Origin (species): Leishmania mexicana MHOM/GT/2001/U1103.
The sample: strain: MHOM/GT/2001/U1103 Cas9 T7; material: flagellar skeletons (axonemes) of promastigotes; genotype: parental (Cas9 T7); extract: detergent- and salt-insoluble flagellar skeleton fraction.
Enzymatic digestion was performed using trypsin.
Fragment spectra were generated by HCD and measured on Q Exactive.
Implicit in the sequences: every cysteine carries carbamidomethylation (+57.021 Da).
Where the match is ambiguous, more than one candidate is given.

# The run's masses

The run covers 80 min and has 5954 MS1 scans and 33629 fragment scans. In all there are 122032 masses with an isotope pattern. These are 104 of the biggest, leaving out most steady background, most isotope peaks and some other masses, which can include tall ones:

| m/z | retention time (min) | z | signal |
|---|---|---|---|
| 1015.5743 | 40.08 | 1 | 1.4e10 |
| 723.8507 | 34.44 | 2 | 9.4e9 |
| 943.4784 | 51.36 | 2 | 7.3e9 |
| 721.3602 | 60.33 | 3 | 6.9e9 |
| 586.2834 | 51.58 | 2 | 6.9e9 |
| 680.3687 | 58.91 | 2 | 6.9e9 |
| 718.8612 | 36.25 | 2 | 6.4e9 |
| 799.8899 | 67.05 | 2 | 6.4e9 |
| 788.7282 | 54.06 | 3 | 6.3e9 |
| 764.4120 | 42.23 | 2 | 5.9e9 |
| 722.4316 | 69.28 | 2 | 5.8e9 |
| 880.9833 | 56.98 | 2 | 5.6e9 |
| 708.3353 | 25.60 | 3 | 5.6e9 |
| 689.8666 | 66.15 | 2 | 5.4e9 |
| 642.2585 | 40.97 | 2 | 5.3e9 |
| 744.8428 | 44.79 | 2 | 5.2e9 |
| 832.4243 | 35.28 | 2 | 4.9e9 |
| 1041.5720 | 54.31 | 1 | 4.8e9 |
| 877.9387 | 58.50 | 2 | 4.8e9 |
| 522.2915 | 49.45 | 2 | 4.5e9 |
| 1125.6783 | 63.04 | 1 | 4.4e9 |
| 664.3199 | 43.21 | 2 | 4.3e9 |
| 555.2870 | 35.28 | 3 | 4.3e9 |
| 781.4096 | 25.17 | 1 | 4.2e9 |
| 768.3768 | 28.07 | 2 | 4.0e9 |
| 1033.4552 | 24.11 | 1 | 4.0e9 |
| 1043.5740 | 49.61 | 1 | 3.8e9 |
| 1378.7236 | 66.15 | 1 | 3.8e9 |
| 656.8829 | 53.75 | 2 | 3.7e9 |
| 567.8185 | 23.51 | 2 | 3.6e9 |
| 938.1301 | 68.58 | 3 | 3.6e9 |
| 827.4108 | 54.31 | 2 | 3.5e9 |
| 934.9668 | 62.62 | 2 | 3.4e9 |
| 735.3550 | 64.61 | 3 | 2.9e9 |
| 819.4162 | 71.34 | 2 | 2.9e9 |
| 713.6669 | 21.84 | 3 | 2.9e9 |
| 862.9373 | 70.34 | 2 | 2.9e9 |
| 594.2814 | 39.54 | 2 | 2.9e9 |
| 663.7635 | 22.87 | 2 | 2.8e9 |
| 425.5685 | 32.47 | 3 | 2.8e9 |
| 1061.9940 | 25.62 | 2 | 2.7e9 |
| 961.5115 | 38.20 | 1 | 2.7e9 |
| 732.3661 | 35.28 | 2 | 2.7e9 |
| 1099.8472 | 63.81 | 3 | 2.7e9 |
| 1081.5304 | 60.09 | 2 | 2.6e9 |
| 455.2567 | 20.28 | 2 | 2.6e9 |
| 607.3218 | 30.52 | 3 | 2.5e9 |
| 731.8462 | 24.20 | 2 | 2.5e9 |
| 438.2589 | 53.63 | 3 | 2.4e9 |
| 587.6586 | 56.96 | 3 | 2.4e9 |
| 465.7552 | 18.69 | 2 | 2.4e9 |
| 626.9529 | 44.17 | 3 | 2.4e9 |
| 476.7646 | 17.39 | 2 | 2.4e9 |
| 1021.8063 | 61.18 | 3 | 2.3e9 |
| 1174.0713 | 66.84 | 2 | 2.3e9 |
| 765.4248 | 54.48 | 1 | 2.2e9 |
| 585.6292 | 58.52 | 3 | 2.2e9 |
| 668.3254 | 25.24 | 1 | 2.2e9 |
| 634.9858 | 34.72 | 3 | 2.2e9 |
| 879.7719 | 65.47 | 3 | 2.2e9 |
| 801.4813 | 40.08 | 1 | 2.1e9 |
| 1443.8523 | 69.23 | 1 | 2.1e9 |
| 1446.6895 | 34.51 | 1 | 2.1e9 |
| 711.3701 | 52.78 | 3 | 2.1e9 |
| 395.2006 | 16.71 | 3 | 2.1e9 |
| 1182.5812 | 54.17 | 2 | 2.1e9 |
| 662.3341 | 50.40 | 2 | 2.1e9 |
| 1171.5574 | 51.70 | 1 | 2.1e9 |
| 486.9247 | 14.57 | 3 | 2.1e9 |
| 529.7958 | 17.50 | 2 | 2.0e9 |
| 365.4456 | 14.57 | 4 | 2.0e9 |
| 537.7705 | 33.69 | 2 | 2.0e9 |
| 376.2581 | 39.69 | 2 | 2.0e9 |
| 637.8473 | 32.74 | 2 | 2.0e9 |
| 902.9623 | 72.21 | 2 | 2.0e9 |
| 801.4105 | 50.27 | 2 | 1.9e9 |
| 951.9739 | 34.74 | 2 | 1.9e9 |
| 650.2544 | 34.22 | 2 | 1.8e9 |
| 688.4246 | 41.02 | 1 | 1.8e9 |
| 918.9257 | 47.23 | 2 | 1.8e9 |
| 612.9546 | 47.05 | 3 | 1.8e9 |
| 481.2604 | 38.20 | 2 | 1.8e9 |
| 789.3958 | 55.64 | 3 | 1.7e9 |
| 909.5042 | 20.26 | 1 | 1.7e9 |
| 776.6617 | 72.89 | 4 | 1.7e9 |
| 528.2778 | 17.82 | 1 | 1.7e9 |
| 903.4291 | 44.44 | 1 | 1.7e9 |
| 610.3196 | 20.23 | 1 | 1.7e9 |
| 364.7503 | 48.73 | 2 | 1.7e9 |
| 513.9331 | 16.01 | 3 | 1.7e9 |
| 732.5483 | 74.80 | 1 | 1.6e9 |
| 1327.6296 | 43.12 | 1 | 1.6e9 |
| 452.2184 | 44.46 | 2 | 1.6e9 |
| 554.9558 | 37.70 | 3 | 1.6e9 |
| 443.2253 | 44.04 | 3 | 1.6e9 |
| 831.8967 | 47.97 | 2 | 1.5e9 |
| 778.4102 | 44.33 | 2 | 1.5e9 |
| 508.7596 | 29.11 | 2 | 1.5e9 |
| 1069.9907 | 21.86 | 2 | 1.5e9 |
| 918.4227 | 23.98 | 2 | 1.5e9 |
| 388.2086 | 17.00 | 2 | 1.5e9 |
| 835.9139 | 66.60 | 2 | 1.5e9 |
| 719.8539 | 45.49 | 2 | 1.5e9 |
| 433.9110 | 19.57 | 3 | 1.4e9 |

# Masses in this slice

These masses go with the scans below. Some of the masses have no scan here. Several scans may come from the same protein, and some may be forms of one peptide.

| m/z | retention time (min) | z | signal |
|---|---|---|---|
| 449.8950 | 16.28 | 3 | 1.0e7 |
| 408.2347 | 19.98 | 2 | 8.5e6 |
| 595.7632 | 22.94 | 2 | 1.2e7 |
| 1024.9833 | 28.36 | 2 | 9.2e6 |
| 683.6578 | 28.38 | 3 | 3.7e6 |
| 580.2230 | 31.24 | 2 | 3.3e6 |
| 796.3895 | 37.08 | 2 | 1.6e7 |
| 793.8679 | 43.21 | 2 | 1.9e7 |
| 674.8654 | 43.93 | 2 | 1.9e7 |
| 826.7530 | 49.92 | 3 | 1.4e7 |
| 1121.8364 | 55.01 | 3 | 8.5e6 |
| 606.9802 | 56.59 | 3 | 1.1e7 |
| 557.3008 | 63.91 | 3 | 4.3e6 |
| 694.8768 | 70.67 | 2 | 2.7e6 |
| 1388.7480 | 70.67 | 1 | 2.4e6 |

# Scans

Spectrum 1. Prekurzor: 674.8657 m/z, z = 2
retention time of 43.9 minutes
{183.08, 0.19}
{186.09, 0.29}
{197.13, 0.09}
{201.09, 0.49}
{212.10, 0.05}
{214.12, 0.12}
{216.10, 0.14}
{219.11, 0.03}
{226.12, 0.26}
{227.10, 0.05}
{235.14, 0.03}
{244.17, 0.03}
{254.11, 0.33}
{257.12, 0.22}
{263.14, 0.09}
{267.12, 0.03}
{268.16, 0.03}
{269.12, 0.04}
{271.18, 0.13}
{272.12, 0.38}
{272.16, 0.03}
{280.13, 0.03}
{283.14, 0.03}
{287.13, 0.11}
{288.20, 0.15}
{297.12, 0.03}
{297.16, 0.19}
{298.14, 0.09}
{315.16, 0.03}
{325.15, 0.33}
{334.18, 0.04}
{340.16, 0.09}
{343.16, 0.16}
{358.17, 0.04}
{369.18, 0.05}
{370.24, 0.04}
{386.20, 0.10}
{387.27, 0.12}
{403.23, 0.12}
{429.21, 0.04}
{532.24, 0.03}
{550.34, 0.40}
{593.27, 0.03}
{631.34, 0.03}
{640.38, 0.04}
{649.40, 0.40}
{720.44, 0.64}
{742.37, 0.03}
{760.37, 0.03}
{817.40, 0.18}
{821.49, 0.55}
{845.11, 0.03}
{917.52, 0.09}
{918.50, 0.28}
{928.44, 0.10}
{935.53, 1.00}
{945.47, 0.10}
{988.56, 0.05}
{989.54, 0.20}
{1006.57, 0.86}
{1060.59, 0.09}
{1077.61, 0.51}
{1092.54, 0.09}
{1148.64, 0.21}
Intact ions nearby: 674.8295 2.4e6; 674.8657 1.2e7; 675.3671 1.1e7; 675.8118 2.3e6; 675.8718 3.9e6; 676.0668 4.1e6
Ion assignments: [(288.20, "y2"), (387.27, "y3"), (550.34, "y4"), (649.40, "y5"), (720.44, "y6"), (821.49, "y7"), (935.53, "y8"), (1006.57, "y9"), (1077.61, "y10"), (1148.64, "y11"), (201.09, "b2"), (272.12, "b3"), (343.16, "b4"), (271.18, "y2-NH3"), (370.24, "y3-NH3"), (917.52, "y8-H2O"), (918.50, "y8-NH3"), (988.56, "y9-H2O"), (989.54, "y9-NH3"), (1060.59, "y10-NH3"), (183.08, "b2-H2O"), (254.11, "b3-H2O"), (325.15, "b4-H2O"), (315.16, "a4"), (186.09, "int(AN)"), (214.12, "int(AAA)"), (216.10, "int(NT)"), (235.14, "int(VY-CO)"), (257.12, "int(AAN)"), (263.14, "int(VY)"), (269.12, "int(ANT-H2O)"), (287.13, "int(ANT)"), (334.18, "int(AVY)"), (358.17, "int(AANT)"), (386.20, "int(NTAV)")]
Proposed peptide: EAAAANTAVYVLR 99%
From: EF-hand domain-containing protein (LMXM_36_6730, E9AUA8)

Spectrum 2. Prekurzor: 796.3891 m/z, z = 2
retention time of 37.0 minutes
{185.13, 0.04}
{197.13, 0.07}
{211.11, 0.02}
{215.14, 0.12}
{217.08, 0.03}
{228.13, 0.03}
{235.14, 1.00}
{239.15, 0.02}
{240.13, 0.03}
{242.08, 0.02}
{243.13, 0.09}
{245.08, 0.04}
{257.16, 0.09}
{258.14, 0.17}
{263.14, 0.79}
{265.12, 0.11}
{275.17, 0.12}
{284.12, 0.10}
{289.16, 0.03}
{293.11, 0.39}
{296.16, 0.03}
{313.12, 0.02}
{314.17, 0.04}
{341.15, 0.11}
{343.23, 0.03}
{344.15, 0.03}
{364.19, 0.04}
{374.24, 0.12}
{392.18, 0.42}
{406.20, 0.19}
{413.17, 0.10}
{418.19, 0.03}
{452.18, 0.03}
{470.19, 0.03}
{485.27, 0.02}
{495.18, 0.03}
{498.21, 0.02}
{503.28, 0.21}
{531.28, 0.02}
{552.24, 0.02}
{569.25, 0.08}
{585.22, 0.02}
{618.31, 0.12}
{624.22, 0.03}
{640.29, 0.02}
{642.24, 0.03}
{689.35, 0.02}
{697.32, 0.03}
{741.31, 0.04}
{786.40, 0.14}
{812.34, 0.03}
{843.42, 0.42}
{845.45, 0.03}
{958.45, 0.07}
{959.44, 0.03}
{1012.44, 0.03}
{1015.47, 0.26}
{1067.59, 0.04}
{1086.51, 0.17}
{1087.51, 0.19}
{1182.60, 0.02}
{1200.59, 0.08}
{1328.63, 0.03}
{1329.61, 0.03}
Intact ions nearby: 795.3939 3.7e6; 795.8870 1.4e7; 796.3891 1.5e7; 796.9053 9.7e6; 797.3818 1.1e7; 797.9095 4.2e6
Ion assignments: [(275.17, "y2"), (374.24, "y3"), (503.28, "y4"), (618.31, "y5"), (689.35, "y6"), (786.40, "y7"), (843.42, "y8"), (958.45, "y9"), (1015.47, "y10"), (1086.51, "y11"), (1328.63, "y13"), (263.14, "b2"), (392.18, "b3"), (257.16, "y2-H2O"), (258.14, "y2-NH3"), (485.27, "y4-H2O"), (235.14, "a2"), (364.19, "a3"), (185.13, "int(LA)"), (215.14, "int(EL-CO)"), (217.08, "int(DE-CO)"), (228.13, "int(VQ)"), (243.13, "int(EL)"), (245.08, "int(DE)"), (265.12, "int(YE-CO)"), (284.12, "int(PAD)"), (293.11, "int(YE)"), (296.16, "int(ELA-H2O)"), (314.17, "int(ELA)"), (341.15, "int(DGPA)"), (344.15, "int(DEV)"), (406.20, "int(YEL)"), (413.17, "int(PADE)"), (640.29, "int(PADEVQ)"), (1087.51, "y11 iso1")]
Proposed peptide: VYELAGDGPADEVQK picked at isotope +1 99%
From: EF-hand domain-containing protein (LMXM_36_6730, E9AUA8)

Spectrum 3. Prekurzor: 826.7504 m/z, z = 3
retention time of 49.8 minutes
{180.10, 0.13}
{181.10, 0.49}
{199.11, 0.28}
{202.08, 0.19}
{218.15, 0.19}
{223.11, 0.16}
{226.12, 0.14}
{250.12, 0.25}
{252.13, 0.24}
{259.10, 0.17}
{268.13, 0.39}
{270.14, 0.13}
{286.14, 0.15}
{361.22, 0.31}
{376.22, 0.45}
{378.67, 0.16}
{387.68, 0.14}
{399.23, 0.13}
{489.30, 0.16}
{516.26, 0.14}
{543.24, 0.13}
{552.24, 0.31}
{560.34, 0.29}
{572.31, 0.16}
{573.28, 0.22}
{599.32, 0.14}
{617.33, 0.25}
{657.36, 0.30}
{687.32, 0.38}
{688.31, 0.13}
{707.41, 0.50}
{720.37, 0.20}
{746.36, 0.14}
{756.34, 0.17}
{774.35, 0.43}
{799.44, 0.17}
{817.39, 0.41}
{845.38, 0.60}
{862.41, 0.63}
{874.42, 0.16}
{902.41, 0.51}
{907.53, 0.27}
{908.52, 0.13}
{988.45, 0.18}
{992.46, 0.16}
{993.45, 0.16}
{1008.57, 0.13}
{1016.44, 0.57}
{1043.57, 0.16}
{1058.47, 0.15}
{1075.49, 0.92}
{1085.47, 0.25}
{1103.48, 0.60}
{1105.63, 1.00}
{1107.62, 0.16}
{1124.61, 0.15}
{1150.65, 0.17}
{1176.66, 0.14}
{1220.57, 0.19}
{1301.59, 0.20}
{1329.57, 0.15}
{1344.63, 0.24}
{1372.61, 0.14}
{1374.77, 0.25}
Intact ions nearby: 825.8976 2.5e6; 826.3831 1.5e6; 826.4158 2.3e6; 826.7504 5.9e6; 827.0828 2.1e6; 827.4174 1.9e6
Ion assignments: [(218.15, "y2"), (376.22, "y4"), (489.30, "y5"), (560.34, "y6"), (707.41, "y7"), (907.53, "y9"), (1008.57, "y10"), (1105.63, "y11"), (1176.66, "y12"), (1374.77, "y14"), (516.26, "b6"), (573.28, "b7"), (687.32, "b8"), (774.35, "b9"), (387.68, "b9 2+"), (845.38, "b10"), (902.41, "b11"), (1016.44, "b12"), (1103.48, "b13"), (552.24, "b13 2+"), (1301.59, "b15"), (1372.61, "b16"), (180.10, "y4-NH3 2+"), (250.12, "b6-NH3 2+"), (756.34, "b9-H2O"), (378.67, "b9-H2O 2+"), (1085.47, "b13-H2O"), (543.24, "b13-H2O 2+"), (746.36, "a9"), (817.39, "a10"), (874.42, "a11"), (1075.49, "a13"), (1344.63, "a16"), (181.10, "int(PT-H2O)"), (199.11, "int(PT)"), (202.08, "int(NS)"), (252.13, "int(PTA-H2O)"), (259.10, "int(SGN)"), (268.13, "int(SPT-H2O)"), (270.14, "int(PTA)"), (286.14, "int(SPT)"), (617.33, "int(PTSIFA)")]
Proposed peptide: RAGSGSGNSAGNSPTAPTSIFAISAAK picked at isotope +1 99%
From: EF-hand domain-containing protein (LMXM_36_6730, E9AUA8)

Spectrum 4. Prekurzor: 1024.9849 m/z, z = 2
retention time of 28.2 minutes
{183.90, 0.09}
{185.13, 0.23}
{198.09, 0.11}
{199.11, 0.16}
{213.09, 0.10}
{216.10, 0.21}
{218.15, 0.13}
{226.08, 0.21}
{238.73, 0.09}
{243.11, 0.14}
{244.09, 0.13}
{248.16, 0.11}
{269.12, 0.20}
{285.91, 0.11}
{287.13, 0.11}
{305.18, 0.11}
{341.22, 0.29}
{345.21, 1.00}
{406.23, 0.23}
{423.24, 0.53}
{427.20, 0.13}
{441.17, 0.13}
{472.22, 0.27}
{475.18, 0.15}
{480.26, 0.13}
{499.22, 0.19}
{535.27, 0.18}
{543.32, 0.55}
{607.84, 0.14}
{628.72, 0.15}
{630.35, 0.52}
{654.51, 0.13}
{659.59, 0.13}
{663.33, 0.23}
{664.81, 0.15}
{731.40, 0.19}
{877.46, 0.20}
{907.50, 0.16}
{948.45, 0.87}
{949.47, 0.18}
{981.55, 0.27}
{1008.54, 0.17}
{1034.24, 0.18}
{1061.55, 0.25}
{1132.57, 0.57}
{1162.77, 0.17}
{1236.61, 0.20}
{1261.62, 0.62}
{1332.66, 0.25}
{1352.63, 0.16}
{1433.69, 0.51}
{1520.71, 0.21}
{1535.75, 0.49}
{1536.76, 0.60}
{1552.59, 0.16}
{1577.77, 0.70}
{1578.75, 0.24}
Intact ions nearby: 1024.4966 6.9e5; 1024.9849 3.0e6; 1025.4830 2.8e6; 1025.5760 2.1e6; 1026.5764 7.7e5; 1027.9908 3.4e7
Ion assignments: [(248.16, "y2"), (345.21, "y3"), (543.32, "y5"), (630.35, "y6"), (731.40, "y7"), (948.45, "y9"), (1061.55, "y10"), (1132.57, "y11"), (1261.62, "y12"), (1332.66, "y13"), (1433.69, "y14"), (1520.71, "y15"), (1577.77, "y16"), (287.13, "b3"), (472.22, "b5"), (269.12, "b3-H2O"), (185.13, "int(AL)"), (198.09, "int(SQ-H2O)"), (199.11, "int(PT)"), (216.10, "int(SQ)"), (243.11, "int(QN)")]
Proposed peptide: ASQNAGSTAEALGCTSPTPTK 99%
From: EF-hand domain-containing protein (LMXM_36_6730, E9AUA8)

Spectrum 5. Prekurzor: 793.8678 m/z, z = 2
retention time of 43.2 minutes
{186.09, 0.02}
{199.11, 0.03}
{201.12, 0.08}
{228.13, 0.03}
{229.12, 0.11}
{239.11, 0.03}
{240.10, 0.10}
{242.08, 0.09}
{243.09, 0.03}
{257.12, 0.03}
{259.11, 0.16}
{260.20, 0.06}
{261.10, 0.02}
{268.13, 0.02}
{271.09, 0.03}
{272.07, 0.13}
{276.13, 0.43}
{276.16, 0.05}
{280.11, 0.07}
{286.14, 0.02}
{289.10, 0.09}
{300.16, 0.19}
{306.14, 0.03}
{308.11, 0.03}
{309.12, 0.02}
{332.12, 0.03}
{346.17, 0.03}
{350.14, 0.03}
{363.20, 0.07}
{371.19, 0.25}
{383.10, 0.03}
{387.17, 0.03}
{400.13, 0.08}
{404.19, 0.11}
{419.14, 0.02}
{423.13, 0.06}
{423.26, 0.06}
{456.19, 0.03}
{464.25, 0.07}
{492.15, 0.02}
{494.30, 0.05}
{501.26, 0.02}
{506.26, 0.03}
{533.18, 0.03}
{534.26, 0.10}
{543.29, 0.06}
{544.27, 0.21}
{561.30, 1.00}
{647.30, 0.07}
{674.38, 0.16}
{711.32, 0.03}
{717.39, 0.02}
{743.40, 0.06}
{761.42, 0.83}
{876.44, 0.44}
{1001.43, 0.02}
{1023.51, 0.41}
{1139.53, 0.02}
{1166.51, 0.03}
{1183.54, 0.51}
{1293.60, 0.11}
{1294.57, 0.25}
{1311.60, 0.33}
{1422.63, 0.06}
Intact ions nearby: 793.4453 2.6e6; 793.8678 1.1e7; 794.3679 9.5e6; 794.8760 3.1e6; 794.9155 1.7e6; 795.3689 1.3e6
Ion assignments: [(276.16, "y2"), (363.20, "y3"), (464.25, "y4"), (561.30, "y5"), (674.38, "y6"), (761.42, "y7"), (876.44, "y8"), (1023.51, "y9"), (1183.54, "y10"), (1311.60, "y11"), (276.13, "b2"), (404.19, "b3"), (346.17, "y3-NH3"), (543.29, "y5-H2O"), (544.27, "y5-NH3"), (743.40, "y7-H2O"), (1166.51, "y10-NH3"), (1293.60, "y11-H2O"), (1294.57, "y11-NH3"), (647.30, "y11-H2O 2+"), (1422.63, "y12-NH3"), (711.32, "y12-H2O 2+"), (259.11, "b2-NH3"), (387.17, "b3-NH3"), (199.11, "int(PT)"), (201.12, "int(SL)"), (257.12, "int(QQ)"), (261.10, "int(QC-CO)"), (268.13, "int(PTS-H2O)"), (280.11, "int(CF-CO)"), (286.14, "int(PTS)"), (289.10, "int(QC)"), (308.11, "int(CF)"), (332.12, "int(FDS-H2O)"), (350.14, "int(FDS)"), (423.13, "int(CFD)")]
Proposed peptide: FQQCFDSLPTSTR 99%
From: EF-hand domain-containing protein (LMXM_36_6730, E9AUA8)

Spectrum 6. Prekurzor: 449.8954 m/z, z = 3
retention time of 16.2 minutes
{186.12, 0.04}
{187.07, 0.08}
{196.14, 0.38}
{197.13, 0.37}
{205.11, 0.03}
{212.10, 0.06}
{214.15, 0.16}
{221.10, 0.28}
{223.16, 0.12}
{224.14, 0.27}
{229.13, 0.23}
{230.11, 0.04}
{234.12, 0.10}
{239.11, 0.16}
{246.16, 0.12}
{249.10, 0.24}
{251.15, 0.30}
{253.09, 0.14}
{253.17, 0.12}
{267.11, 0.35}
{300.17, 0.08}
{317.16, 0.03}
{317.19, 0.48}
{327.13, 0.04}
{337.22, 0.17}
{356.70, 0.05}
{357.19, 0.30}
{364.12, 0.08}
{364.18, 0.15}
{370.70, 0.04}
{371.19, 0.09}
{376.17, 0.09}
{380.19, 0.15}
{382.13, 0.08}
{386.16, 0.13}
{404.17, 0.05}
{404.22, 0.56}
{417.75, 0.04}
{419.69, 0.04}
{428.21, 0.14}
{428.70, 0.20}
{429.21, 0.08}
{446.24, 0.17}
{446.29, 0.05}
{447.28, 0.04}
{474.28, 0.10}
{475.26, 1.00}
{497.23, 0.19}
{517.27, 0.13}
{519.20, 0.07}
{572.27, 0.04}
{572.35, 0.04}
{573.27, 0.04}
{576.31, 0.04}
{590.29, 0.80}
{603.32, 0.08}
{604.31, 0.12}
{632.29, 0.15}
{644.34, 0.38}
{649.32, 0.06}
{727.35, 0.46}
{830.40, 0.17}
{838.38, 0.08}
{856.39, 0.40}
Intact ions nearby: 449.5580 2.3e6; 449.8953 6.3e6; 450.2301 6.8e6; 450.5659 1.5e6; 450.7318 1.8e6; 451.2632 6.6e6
Ion assignments: [(246.16, "y2"), (317.19, "y3"), (404.22, "y4"), (475.26, "y5"), (590.29, "y6"), (727.35, "y7"), (364.18, "y7 2+"), (856.39, "y8"), (428.70, "y8 2+"), (497.23, "y9 2+"), (229.13, "y2-NH3"), (300.17, "y3-NH3"), (572.27, "y6-H2O"), (838.38, "y8-H2O"), (419.69, "y8-H2O 2+"), (224.14, "b2-H2O"), (337.22, "b3-H2O"), (474.28, "b4-H2O"), (603.32, "b5-H2O"), (604.31, "b5-NH3"), (370.70, "b6-H2O 2+"), (371.19, "b6-NH3 2+"), (428.21, "b7-H2O 2+"), (214.15, "a2"), (187.07, "int(DA)"), (212.10, "int(ASA-H2O)"), (223.16, "int(LH-CO)"), (230.11, "int(ASA)"), (239.11, "int(HE-CO)"), (249.10, "int(HE-H2O)"), (251.15, "int(LH)"), (253.09, "int(HD)"), (267.11, "int(HE)"), (364.12, "int(EHD-H2O)"), (380.19, "int(LHE)"), (382.13, "int(EHD)"), (519.20, "int(HEHD)")]
Proposed peptide: QLLHEHDASAAR 99%
From: EF-hand domain-containing protein (LMXM_36_6730, E9AUA8)

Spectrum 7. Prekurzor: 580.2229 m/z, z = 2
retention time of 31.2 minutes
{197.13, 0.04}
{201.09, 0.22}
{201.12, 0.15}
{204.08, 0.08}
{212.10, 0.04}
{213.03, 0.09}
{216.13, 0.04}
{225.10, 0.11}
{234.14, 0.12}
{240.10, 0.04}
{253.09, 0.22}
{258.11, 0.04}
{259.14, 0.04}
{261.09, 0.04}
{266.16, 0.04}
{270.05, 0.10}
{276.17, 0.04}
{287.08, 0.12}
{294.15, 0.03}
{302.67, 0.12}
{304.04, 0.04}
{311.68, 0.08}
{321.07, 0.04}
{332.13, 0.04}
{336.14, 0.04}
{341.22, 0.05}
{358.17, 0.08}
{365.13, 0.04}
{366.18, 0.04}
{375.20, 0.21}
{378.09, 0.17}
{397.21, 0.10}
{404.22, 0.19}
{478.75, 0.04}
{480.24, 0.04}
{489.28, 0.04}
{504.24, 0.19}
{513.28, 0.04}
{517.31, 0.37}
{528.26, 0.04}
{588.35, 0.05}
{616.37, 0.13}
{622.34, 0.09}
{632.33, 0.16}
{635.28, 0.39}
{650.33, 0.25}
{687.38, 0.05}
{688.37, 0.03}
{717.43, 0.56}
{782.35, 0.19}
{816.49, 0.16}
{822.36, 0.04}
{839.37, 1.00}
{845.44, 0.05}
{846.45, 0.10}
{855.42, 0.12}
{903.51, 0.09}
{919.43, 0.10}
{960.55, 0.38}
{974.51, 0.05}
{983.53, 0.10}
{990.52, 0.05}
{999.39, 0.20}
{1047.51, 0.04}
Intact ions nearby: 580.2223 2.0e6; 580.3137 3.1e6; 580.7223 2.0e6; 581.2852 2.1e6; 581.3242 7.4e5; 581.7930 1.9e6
Ion assignments: [(375.20, "y3"), (504.24, "y4"), (635.28, "y5"), (782.35, "y6"), (839.37, "y7"), (999.39, "y8"), (321.07, "b2"), (378.09, "b3"), (358.17, "y3-NH3"), (332.13, "int(MEA)"), (336.14, "int(GFM)"), (365.13, "int(CGF)")]
Proposed peptide: CCGFMEAER 99%
From: EF-hand domain-containing protein (LMXM_36_6730, E9AUA8)

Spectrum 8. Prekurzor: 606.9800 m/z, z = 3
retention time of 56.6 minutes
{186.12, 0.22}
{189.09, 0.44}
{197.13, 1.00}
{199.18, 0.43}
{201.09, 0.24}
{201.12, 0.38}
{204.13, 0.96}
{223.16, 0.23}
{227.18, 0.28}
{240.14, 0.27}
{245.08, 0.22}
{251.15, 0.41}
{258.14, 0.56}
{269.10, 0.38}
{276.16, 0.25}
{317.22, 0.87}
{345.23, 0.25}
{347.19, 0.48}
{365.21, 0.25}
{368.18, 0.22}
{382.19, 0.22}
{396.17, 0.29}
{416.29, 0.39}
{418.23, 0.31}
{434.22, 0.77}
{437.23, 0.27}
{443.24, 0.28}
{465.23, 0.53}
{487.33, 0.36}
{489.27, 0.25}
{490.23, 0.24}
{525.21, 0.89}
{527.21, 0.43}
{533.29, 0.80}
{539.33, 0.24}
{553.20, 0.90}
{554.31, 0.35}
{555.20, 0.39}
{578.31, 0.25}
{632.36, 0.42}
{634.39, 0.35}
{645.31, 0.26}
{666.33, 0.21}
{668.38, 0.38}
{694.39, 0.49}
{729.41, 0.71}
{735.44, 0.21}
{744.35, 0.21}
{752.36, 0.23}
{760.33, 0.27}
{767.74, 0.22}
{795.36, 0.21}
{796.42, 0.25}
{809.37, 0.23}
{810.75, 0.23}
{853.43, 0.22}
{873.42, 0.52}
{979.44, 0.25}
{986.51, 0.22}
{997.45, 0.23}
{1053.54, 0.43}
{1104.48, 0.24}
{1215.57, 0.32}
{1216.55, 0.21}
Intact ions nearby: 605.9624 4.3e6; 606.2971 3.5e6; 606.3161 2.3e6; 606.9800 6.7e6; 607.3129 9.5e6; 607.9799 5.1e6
Ion assignments: [(204.13, "y2"), (317.22, "y3"), (416.29, "y4"), (487.33, "y5"), (634.39, "y6"), (735.44, "y7"), (1053.54, "y10"), (189.09, "b2"), (186.12, "y2-H2O"), (258.14, "a3")]
Proposed peptide: TSPVMHLGCTTFAVLGK 99%
From: EF-hand domain-containing protein (LMXM_36_6730, E9AUA8)

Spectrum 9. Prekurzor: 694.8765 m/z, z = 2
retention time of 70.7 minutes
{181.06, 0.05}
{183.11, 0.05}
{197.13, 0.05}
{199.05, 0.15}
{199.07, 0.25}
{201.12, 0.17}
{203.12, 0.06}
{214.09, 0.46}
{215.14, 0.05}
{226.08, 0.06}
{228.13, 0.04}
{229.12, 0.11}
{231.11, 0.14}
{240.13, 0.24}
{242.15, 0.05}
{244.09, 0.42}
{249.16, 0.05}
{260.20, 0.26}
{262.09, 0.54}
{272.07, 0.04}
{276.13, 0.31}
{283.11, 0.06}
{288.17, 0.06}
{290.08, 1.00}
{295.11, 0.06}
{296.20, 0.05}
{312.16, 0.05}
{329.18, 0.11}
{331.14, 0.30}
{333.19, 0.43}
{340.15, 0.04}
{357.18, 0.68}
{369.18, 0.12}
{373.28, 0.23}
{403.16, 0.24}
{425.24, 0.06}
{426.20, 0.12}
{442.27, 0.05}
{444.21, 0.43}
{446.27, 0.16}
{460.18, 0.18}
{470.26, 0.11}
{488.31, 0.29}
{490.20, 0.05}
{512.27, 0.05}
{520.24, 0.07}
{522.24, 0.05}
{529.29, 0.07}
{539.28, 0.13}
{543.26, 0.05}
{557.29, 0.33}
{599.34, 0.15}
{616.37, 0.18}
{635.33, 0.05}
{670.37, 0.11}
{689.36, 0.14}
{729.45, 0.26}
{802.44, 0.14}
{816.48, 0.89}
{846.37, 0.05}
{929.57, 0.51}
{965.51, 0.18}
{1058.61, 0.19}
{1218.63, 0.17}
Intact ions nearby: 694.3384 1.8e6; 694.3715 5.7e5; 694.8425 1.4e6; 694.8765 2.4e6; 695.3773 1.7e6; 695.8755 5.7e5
Ion assignments: [(260.20, "y2"), (373.28, "y3"), (488.31, "y4"), (616.37, "y5"), (729.45, "y6"), (816.48, "y7"), (929.57, "y8"), (1058.61, "y9"), (1218.63, "y10"), (331.14, "b3"), (460.18, "b4"), (599.34, "y5-NH3"), (329.18, "int(SLQ)"), (357.18, "int(LQD)"), (403.16, "int(ICE)"), (442.27, "int(ISLQ)"), (444.21, "int(SLQD)"), (470.26, "int(LQDL)"), (490.20, "int(CEIS)")]
Proposed peptide: GICEISLQDLLK 99%
From: EF-hand domain-containing protein (LMXM_36_6730, E9AUA8)
Probable second peptide in the scan: GAFM[+15.9949]YLNELWK, charge 2, m/z 694.34; its peaks: b3 276.13, y2 333.19, y3 446.27, y5 689.36, y6 802.44, y7 965.51

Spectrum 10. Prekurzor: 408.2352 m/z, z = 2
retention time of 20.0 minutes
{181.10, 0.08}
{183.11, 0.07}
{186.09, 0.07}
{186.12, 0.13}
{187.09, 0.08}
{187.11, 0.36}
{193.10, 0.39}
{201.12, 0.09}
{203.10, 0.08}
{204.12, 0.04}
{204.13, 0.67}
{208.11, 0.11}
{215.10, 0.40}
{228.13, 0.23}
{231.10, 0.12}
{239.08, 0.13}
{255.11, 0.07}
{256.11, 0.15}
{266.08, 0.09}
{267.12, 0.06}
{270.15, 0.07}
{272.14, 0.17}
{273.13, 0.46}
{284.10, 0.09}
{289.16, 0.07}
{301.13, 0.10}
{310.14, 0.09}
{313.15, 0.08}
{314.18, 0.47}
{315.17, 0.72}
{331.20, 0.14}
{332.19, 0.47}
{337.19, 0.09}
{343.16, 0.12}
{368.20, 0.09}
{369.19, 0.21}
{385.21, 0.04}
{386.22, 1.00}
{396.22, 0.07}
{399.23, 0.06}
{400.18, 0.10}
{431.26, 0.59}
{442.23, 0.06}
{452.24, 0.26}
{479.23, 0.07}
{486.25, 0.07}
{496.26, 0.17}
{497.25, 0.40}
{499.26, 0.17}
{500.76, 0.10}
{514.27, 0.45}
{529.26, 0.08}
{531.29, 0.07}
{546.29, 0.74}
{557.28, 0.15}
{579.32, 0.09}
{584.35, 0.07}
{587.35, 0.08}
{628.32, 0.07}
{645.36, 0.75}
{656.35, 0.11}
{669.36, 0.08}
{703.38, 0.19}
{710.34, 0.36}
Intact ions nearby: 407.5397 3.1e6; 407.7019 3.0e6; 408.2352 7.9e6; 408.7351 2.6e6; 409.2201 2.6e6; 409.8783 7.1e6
Ion assignments: [(204.13, "y2"), (332.19, "y3"), (431.26, "y4"), (546.29, "y5"), (645.36, "y6"), (669.36, "b7"), (186.12, "y2-H2O"), (187.11, "y2-NH3"), (315.17, "y3-NH3"), (529.26, "y5-NH3"), (314.18, "y6-H2O 2+"), (399.23, "precursor-H2O 2+"), (343.16, "int(DVQ)"), (400.18, "int(DVQG)"), (442.23, "int(VDVQ)")]
Proposed peptide: AVVDVQGK 99%
From: EF-hand domain-containing protein (LMXM_36_6730, E9AUA8)

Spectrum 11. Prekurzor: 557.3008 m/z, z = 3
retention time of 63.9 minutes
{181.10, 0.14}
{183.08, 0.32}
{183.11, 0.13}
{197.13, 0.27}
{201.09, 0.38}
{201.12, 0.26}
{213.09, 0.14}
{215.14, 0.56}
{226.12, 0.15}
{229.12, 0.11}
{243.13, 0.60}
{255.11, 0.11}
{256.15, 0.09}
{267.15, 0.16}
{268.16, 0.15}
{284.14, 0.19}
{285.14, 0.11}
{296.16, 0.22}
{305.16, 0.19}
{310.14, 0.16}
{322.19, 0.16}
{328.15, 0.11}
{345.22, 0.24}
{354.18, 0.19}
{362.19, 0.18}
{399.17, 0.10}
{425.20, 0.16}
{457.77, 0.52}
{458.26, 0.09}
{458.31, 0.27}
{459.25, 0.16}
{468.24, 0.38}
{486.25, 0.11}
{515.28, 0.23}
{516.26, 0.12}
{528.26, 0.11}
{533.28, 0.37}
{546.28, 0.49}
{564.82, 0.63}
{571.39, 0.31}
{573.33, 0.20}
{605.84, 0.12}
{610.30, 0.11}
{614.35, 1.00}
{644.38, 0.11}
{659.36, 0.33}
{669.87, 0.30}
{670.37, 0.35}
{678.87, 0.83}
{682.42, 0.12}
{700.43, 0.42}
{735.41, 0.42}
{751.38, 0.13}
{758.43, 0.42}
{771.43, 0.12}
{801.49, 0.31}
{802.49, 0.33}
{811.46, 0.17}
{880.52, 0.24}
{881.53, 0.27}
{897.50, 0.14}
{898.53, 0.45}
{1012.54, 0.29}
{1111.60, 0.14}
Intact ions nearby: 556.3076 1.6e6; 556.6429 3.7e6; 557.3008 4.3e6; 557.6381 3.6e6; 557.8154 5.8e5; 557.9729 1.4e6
Ion assignments: [(322.19, "y2"), (459.25, "y3"), (546.28, "y4"), (659.36, "y5"), (758.43, "y6"), (457.77, "y7 2+"), (515.28, "y8 2+"), (564.82, "y9 2+"), (614.35, "y10 2+"), (678.87, "y11 2+"), (735.41, "y12 2+"), (201.09, "b2"), (305.16, "y2-NH3"), (528.26, "y4-H2O"), (897.50, "y7-NH3"), (1012.54, "y8-NH3"), (1111.60, "y9-NH3"), (605.84, "y10-NH3 2+"), (669.87, "y11-H2O 2+"), (670.37, "y11-NH3 2+"), (183.08, "b2-H2O"), (296.16, "b3-H2O"), (425.20, "b4-H2O"), (183.11, "int(IS-H2O)"), (201.12, "int(IS)"), (215.14, "int(LE-CO)"), (229.12, "int(EV)"), (243.13, "int(LE)")]
Proposed peptide: EALEVVDRVISHFR 90%
From: EF-hand domain-containing protein (LMXM_36_6730, E9AUA8)

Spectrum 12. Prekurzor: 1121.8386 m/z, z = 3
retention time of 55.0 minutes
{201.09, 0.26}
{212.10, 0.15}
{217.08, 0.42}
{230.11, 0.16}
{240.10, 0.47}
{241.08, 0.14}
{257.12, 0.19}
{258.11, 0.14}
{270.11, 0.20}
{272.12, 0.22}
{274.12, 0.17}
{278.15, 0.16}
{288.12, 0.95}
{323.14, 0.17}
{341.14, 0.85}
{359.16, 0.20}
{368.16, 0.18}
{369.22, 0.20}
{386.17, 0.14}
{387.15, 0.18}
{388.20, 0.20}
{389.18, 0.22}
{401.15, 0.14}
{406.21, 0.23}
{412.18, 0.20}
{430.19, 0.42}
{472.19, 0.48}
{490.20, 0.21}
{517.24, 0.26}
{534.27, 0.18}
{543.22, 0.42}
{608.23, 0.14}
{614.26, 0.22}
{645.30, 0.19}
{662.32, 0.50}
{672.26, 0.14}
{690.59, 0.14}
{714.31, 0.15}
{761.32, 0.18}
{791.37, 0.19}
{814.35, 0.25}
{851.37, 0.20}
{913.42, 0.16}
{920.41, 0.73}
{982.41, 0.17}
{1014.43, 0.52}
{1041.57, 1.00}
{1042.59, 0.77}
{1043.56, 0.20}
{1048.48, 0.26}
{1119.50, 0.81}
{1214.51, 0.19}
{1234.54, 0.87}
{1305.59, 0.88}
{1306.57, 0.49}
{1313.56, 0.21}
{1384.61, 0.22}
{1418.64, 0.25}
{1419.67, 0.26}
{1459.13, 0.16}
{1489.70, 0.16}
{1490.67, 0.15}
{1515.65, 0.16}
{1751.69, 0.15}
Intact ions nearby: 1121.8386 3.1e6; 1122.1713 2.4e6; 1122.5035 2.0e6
Ion assignments: none
Proposed peptide: unassigned

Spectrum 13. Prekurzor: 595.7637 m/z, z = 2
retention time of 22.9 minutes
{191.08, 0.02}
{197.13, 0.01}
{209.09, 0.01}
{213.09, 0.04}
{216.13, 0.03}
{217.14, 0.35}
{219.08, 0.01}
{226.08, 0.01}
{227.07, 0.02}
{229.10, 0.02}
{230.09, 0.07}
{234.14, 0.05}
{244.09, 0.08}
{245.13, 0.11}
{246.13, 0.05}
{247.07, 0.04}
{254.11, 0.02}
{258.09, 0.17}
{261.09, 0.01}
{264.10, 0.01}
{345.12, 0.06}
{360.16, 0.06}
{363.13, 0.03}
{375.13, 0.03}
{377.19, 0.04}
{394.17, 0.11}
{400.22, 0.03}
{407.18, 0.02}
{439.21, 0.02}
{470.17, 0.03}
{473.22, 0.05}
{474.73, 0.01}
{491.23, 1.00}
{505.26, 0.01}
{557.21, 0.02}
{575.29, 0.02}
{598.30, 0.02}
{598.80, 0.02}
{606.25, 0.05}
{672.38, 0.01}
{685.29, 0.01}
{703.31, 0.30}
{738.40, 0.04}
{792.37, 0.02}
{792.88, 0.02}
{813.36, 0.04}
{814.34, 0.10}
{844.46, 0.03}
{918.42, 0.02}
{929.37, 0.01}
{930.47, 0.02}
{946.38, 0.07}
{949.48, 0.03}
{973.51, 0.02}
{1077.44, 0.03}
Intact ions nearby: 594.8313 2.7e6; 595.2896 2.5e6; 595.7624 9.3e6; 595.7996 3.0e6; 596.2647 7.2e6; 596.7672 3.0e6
Ion assignments: [(234.14, "y2"), (394.17, "y3"), (491.23, "y4"), (606.25, "y5"), (703.31, "y6"), (946.38, "y8"), (1077.44, "y9"), (245.13, "b2"), (360.16, "b3"), (216.13, "y2-H2O"), (473.22, "y4-H2O"), (813.36, "y7-H2O"), (814.34, "y7-NH3"), (407.18, "y7-H2O 2+"), (929.37, "y8-NH3"), (217.14, "a2"), (213.09, "int(PD)"), (219.08, "int(MD-CO)"), (230.09, "int(PC-CO)"), (244.09, "int(DQ)"), (247.07, "int(MD)"), (258.09, "int(PC)"), (345.12, "int(PCS)"), (375.13, "int(MDQ)"), (470.17, "int(PDPC)")]
Proposed peptide: LMDQPDPCSK 99%
From: EF-hand domain-containing protein (LMXM_36_6730, E9AUA8)

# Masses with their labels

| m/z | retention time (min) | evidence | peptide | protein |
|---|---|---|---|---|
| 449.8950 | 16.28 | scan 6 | QLLHEHDASAAR | EF-hand domain-containing protein (E9AUA8) |
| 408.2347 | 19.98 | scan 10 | AVVDVQGK | EF-hand domain-containing protein (E9AUA8) |
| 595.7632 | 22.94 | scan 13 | LMDQPDPCSK | EF-hand domain-containing protein (E9AUA8) |
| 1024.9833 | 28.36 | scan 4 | ASQNAGSTAEALGCTSPTPTK | EF-hand domain-containing protein (E9AUA8) |
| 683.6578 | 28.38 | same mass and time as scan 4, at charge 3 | ASQNAGSTAEALGCTSPTPTK | EF-hand domain-containing protein (E9AUA8) |
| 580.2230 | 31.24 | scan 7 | CCGFMEAER | EF-hand domain-containing protein (E9AUA8) |
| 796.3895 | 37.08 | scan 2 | VYELAGDGPADEVQK picked at isotope +1 | EF-hand domain-containing protein (E9AUA8) |
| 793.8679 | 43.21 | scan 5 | FQQCFDSLPTSTR | EF-hand domain-containing protein (E9AUA8) |
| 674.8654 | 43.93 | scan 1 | EAAAANTAVYVLR | EF-hand domain-containing protein (E9AUA8) |
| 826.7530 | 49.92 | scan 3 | RAGSGSGNSAGNSPTAPTSIFAISAAK picked at isotope +1 | EF-hand domain-containing protein (E9AUA8) |
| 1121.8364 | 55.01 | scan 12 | not assigned | - |
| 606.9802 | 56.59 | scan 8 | TSPVMHLGCTTFAVLGK | EF-hand domain-containing protein (E9AUA8) |
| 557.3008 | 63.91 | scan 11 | EALEVVDRVISHFR | EF-hand domain-containing protein (E9AUA8) |
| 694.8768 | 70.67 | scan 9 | GICEISLQDLLK | EF-hand domain-containing protein (E9AUA8) |
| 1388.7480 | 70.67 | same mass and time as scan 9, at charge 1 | GICEISLQDLLK | EF-hand domain-containing protein (E9AUA8) |

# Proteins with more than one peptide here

- Scans 1, 2, 3, 4, 5, 6, 7, 8, 9, 10, 11 and 13: 12 peptides of EF-hand domain-containing protein (LMXM_36_6730, E9AUA8). These scans cover residues 44-72, 76-87, 204-216, 390-397, 401-436, 479-491, 499-515, 520-540, 670-681 and 783-792 of its 835 residues.